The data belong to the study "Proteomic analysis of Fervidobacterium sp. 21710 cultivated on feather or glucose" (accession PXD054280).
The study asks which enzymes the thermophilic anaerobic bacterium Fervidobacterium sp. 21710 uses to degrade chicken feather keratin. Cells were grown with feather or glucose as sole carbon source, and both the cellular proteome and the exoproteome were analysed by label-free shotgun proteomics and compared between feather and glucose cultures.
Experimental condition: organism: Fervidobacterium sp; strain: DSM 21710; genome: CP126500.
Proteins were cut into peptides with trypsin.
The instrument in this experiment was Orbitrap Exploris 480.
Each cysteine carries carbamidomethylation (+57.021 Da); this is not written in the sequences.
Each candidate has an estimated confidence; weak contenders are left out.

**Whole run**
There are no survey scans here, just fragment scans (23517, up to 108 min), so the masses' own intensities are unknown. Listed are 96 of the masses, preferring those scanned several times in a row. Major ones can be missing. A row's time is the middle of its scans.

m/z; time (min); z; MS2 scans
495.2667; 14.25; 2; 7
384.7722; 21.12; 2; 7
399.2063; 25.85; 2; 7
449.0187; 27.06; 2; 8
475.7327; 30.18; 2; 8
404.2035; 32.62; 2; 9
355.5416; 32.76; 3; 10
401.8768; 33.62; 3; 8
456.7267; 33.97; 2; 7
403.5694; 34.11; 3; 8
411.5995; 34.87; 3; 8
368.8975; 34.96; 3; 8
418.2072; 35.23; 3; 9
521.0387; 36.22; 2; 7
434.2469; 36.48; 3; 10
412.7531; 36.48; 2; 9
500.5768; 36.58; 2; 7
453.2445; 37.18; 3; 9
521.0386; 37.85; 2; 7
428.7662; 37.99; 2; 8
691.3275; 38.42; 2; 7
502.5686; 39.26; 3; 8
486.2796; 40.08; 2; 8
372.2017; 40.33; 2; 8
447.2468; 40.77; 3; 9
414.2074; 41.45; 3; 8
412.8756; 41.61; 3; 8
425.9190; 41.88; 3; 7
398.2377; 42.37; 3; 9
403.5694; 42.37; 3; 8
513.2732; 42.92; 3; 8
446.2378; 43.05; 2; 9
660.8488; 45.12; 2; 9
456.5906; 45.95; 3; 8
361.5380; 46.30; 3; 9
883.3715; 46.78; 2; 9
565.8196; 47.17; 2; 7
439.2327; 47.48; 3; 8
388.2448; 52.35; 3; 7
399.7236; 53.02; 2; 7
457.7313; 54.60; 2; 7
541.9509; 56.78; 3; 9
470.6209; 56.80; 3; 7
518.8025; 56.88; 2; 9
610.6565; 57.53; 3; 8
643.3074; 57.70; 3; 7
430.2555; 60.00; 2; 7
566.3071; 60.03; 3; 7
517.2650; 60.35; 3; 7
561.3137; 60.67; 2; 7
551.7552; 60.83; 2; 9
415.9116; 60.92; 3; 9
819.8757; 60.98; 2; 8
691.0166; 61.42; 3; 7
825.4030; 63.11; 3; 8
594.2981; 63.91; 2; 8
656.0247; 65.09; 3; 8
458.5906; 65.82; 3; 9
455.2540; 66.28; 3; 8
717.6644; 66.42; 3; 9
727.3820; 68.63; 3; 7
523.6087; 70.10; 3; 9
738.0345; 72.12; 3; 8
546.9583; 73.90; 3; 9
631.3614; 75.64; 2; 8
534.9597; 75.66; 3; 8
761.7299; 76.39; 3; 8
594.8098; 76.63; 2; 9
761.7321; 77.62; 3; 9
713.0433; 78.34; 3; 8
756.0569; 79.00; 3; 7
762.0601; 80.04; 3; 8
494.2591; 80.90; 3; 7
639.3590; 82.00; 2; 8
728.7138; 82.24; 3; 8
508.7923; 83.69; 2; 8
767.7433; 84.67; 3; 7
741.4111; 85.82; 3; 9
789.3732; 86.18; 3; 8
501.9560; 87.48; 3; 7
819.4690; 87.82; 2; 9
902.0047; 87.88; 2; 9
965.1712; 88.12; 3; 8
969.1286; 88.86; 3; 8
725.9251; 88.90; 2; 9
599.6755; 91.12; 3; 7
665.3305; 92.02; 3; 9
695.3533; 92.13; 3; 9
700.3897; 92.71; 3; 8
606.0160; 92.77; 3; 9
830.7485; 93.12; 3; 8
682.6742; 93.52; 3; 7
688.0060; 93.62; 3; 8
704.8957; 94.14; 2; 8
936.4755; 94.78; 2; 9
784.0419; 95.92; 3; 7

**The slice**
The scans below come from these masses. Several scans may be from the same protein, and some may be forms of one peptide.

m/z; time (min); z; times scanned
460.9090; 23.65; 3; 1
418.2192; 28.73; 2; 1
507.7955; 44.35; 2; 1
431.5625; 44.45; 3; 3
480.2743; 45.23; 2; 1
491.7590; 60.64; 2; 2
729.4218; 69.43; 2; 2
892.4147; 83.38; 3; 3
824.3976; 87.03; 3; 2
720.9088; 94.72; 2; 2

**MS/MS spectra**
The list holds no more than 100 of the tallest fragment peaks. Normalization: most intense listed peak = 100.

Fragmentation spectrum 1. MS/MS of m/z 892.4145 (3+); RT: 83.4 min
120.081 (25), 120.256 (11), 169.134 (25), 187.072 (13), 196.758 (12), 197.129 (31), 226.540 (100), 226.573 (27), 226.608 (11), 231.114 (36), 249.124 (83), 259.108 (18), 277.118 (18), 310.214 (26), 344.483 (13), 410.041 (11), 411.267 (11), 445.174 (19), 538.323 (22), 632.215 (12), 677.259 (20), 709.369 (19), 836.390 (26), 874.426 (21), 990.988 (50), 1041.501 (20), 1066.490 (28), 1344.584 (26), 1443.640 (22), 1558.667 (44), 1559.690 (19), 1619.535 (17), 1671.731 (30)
Peak annotations: y5 = 709.369, y8 = 1066.490, y10 = 1344.584, y11 = 1443.640, y12 = 1558.667, y13 = 1671.731, y13(2+) = 836.390, y16(2+) = 990.988, y17(2+) = 1041.501, b2 = 277.118, b2-18 = 259.108, b4-18 = 445.174, b6-18 = 677.259, a2 = 249.124, internal-PV-28 = 169.134, internal-EG = 187.072, internal-PV = 197.129, internal-PVL = 310.214, internal-PVLID = 538.323, Imm-F = 120.081
Sequence: EFEGMTPVLIDVYDQNDNRYEK - 90%

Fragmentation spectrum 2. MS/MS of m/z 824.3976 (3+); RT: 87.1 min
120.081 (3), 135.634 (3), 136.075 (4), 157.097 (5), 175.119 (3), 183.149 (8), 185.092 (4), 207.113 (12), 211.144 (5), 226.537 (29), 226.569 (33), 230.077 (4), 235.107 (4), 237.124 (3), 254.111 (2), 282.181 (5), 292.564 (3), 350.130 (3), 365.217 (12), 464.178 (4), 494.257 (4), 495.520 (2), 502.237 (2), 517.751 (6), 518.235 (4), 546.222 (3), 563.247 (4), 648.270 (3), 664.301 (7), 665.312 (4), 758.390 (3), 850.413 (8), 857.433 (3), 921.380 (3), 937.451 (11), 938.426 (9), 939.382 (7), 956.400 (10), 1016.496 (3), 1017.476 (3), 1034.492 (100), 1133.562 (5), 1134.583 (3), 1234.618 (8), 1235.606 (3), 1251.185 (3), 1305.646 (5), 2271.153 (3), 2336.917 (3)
Peak annotations: y1 = 175.119, y6 = 850.413, y7 = 937.451, y8 = 1034.492, y8(2+) = 517.751, y9 = 1133.562, y10 = 1234.618, y11 = 1305.646, y13(2+) = 758.390, b2 = 235.107, b3 = 350.130, b4 = 464.178, b5 = 563.247, b6 = 664.301, b8 = 956.400, y8-17 = 1017.476, b5-17 = 546.222, b8-17 = 939.382, a2 = 207.113, internal-PS-28 = 157.097, internal-PI-28 = 183.149, internal-PS = 185.092, internal-PI = 211.144, internal-DN = 230.077, internal-PIA = 282.181, Imm-F = 120.081, Imm-Y = 136.075
Sequence: SFDNVTYEPIATVPSSVYYYR - 99%

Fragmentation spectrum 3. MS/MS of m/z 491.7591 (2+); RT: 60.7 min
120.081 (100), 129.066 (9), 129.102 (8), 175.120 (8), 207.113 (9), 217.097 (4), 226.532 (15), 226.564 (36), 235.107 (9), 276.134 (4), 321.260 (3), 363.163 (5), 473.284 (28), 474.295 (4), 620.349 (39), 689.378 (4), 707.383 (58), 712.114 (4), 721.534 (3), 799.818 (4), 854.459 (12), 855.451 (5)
Peak annotations: y1 = 175.120, y4 = 473.284, y5 = 620.349, y6 = 707.383, y7 = 854.459, b2 = 129.066, b3 = 276.134, b4 = 363.163, y6-18 = 689.378, internal-FS-28 = 207.113, internal-FS-18 = 217.097, internal-FS = 235.107, Imm-F = 120.081
Sequence: GAFSFGQLR - 99%

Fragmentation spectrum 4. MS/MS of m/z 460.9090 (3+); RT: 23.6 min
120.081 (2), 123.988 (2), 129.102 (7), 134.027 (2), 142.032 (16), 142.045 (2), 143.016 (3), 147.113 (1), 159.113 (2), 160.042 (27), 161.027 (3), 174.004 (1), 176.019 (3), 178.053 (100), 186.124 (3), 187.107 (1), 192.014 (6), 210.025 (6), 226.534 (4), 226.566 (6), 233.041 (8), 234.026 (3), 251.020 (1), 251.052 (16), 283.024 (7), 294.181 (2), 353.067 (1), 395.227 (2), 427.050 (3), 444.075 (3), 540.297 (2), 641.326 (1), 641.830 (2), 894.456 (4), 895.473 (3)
Peak annotations: y1 = 147.113, y2 = 294.181, y3 = 395.227, y11(2+) = 540.297, y13(2+) = 641.326, b2 = 187.107, y1-18 = 129.102, a2 = 159.113, Imm-F = 120.081, y13(2+) isotope = 641.830
Sequence: VSDGKGGSANLTFK - 90%

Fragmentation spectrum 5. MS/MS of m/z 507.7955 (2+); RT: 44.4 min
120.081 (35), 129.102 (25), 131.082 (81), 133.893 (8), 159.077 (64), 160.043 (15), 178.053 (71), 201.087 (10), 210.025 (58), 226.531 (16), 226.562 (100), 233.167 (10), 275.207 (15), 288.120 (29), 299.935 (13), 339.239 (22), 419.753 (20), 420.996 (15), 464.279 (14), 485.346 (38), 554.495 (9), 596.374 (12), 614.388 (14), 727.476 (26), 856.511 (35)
Peak annotations: y2 = 275.207, y4 = 485.346, y5 = 614.388, y6 = 727.476, y7 = 856.511, y8(2+) = 464.279, b2 = 159.077, b3 = 288.120, y1-18 = 129.102, y5-18 = 596.374, y7-18(2+) = 419.753, a2 = 131.082, internal-AE = 201.087, internal-PLK = 339.239
Sequence: SAELEPLKK - 99%

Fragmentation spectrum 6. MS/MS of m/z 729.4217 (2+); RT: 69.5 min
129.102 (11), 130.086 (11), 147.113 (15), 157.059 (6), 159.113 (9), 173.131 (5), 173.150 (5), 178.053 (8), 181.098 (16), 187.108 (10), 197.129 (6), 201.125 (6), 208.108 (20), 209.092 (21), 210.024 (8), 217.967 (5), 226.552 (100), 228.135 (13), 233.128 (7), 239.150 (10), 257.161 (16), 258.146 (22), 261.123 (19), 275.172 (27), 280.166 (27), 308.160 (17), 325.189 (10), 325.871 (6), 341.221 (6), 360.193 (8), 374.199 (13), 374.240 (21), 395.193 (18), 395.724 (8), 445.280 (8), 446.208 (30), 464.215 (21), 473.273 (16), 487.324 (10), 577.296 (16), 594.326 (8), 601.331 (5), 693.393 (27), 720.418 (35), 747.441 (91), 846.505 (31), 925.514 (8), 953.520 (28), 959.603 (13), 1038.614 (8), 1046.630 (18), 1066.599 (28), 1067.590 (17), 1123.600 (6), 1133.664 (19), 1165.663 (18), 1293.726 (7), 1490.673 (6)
Peak annotations: y1 = 147.113, y2 = 275.172, y3 = 374.240, y4 = 487.324, y6 = 747.441, y7 = 846.505, y8 = 959.603, y9 = 1046.630, y10 = 1133.664, b3 = 325.189, y1-18 = 129.102, y1-17 = 130.086, y2-18 = 257.161, y2-17 = 258.146, b2-18 = 208.108, b2-17 = 209.092, b3-17 = 308.160, b4-17 = 395.193, b6-18 = 594.326, b7-18 = 693.393, b9-18 = 953.520, b10-18 = 1066.599, b10-17 = 1067.590, b11-18 = 1165.663, b12-18 = 1293.726, precursor-18(2+) = 720.418, internal-VS-28 = 159.113, internal-SI-28 = 173.131, internal-VS = 187.108, internal-PV = 197.129, internal-SI = 201.125, internal-VQ = 228.135, internal-PY-28 = 233.128, internal-PY = 261.123, internal-IVQ = 341.221, internal-VPY = 360.193, internal-IVPY = 473.273
Sequence: QPVSSIVPYIVQK - 99%

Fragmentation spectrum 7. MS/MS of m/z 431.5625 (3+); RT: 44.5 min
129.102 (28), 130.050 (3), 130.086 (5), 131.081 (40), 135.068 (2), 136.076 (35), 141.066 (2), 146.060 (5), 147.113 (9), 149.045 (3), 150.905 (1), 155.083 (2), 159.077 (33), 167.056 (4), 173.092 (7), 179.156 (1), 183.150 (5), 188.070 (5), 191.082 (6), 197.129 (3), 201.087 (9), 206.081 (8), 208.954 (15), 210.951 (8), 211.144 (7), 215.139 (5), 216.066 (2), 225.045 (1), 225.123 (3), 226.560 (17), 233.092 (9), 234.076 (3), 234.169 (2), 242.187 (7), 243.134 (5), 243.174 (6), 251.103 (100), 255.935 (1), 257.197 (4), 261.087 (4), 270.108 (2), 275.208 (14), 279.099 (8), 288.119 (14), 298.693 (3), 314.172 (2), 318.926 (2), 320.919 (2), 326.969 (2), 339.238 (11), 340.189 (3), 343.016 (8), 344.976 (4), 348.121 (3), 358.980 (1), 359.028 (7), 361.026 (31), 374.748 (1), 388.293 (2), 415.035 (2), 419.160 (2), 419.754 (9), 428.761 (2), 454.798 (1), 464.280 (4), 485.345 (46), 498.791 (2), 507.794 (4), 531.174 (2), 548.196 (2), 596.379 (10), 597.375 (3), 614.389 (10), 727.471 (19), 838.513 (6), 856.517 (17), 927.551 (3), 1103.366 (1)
Against scan 5, the neutral mass is about 278.09 Da heavier. Shared peaks include that scan's y2, y4, y5, y6, y7 and y8(2+).
Peak annotations: y1 = 147.113, y2 = 275.208, y3 = 388.293, y4 = 485.345, y4(2+) = 243.174, y5 = 614.389, y6 = 727.471, y7 = 856.517, y7(2+) = 428.761, y8 = 927.551, y8(2+) = 464.280, y9(2+) = 507.794, b2 = 279.099, y1-18 = 129.102, y1-17 = 130.086, y2-18 = 257.197, y5-18 = 596.379, y5-18(2+) = 298.693, y7-18 = 838.513, y7-18(2+) = 419.754, y9-18(2+) = 498.791, b2-18 = 261.087, b3-18 = 348.121, b4-18 = 419.160, b5-18 = 548.196, a2 = 251.103, internal-SA-28 = 131.081, internal-SA-18 = 141.066, internal-SA = 159.077, internal-AE-28 = 173.092, internal-PL-28 = 183.150, internal-AE = 201.087, internal-PL = 211.144, internal-EL-28 = 215.139, internal-EL-18 = 225.123, internal-LK = 242.187, internal-EL = 243.134, internal-SAE-18 = 270.108, internal-SAE = 288.119, internal-AEL = 314.172, internal-PLK = 339.238, internal-LEP = 340.189, Imm-Y = 136.076
Sequence: DYSAELEPLKK - 99%

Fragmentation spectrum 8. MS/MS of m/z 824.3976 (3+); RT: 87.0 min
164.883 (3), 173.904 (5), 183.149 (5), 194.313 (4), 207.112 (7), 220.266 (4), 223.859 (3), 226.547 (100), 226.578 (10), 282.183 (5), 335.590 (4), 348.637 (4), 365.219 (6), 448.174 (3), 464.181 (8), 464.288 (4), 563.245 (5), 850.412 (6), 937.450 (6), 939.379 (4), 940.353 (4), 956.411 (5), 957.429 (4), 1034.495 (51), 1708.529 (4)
Same precursor as scan 2 and at about the same time. The peaks in common include scan 2's b4, b5, b8, y6, y7 and y8.
Peak annotations: y6 = 850.412, y7 = 937.450, y8 = 1034.495, b4 = 464.181, b5 = 563.245, b8 = 956.411, b8-17 = 939.379, a2 = 207.112, internal-PIA = 282.183
Sequence: SFDNVTYEPIATVPSSVYYYR - 90%

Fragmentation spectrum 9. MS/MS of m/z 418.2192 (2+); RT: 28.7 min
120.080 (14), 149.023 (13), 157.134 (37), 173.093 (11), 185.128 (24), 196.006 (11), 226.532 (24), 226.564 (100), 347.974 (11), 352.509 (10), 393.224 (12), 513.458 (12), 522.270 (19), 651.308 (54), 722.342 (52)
Peak annotations: y3 = 393.224, y4 = 522.270, y5 = 651.308, y6 = 722.342, b2 = 185.128, a2 = 157.134, Imm-F = 120.080
Sequence: LAEEFAR - 99%

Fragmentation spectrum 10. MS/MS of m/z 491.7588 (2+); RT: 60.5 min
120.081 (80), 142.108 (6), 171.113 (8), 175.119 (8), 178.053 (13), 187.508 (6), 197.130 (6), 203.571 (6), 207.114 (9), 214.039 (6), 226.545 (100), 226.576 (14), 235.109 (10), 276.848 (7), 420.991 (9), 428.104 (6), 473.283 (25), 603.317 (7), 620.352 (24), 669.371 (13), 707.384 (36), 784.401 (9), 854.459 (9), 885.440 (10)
The same precursor as scan 3 and at about the same time. Shared peaks include scan 3's y1, y4, y5, y6 and y7.
Peak annotations: y1 = 175.119, y4 = 473.283, y5 = 620.352, y6 = 707.384, y7 = 854.459, internal-FS-28 = 207.114, internal-FS = 235.109, Imm-F = 120.081
Sequence: GAFSFGQLR - 99%

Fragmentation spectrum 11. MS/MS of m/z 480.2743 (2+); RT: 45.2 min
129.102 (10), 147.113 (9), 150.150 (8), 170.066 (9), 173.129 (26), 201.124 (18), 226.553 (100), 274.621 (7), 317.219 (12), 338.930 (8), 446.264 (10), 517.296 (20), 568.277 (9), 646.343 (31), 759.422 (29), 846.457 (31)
Peak annotations: y1 = 147.113, y3 = 317.219, y4 = 446.264, y5 = 517.296, y6 = 646.343, y7 = 759.422, y8 = 846.457, b2 = 201.124, y1-18 = 129.102, a2 = 173.129
Sequence: LSIEAEGLK - 99%

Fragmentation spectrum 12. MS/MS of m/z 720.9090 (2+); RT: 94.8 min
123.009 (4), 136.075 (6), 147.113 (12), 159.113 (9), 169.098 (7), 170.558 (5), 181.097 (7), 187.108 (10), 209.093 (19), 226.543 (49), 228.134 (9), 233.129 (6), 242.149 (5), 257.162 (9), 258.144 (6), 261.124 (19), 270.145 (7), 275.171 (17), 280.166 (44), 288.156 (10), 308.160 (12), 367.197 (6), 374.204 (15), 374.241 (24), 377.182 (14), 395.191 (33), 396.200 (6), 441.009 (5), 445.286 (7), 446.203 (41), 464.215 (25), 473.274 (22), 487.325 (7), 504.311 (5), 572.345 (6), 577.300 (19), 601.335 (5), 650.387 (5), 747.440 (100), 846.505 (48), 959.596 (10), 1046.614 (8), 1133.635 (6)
Compared with scan 6, the neutral mass is about 17.03 Da lighter. Shared peaks include that scan's y1, y2, y3, y4, y6, y7, y8 and y9. Moved by the same mass: scan 6's b3 to 308.160.
Peak annotations: y1 = 147.113, y2 = 275.171, y3 = 374.241, y4 = 487.325, y5 = 650.387, y6 = 747.440, y7 = 846.505, y8 = 959.596, y9 = 1046.614, b2 = 209.093, b3 = 308.160, b4 = 395.191, y2-18 = 257.162, y2-17 = 258.144, b4-18 = 377.182, b5-18 = 464.215, b6-18 = 577.300, a2 = 181.097, a3 = 280.166, a4 = 367.197, internal-VS-28 = 159.113, internal-VS-18 = 169.098, internal-VS = 187.108, internal-VQ = 228.134, internal-PY-28 = 233.129, internal-PY = 261.124, internal-SSI-18 = 270.145, internal-SSI = 288.156, internal-IVPY = 473.274, internal-PYIVQ = 601.335, Imm-Y = 136.075
Sequence: (pyro)-QPVSSIVPYIVQK - 99%

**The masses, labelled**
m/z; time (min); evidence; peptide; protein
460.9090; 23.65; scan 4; VSDGKGGSANLTFK; Uncharacterized protein (A0A7C4VVU8)
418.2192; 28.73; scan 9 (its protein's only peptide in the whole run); LAEEFAR; Phosphohydrolase (A0A172T1S6) (rests on one peptide)
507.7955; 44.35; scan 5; SAELEPLKK; Uncharacterized protein (A0A7C4VVU8)
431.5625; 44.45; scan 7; DYSAELEPLKK; Uncharacterized protein (A0A7C4VVU8)
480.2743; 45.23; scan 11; LSIEAEGLK; Phosphoesterase (A0A7V4KBF3)
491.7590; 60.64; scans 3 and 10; GAFSFGQLR; Uncharacterized protein (A0A7C4VVU8)
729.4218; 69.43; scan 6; QPVSSIVPYIVQK; Uncharacterized protein (A0A7C4VVU8)
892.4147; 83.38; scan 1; EFEGMTPVLIDVYDQNDNRYEK; Uncharacterized protein (A0A7C4VVU8) (or a close relative)
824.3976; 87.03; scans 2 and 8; SFDNVTYEPIATVPSSVYYYR; Uncharacterized protein (A0A7C4VVU8)
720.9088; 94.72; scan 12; (pyro)-QPVSSIVPYIVQK; Uncharacterized protein (A0A7C4VVU8)

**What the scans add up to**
- Scans 1, 2, 3, 4, 5, 6, 7, 8, 10 and 12: 7 peptides of Uncharacterized protein (ENT72_05030, A0A7C4VVU8, Fervidobacterium pennivorans). These scans cover residues 198-206, 285-298, 479-500, 509-521 and 585-616 of its 804 residues. 1 of the peptides could also come from a close relative.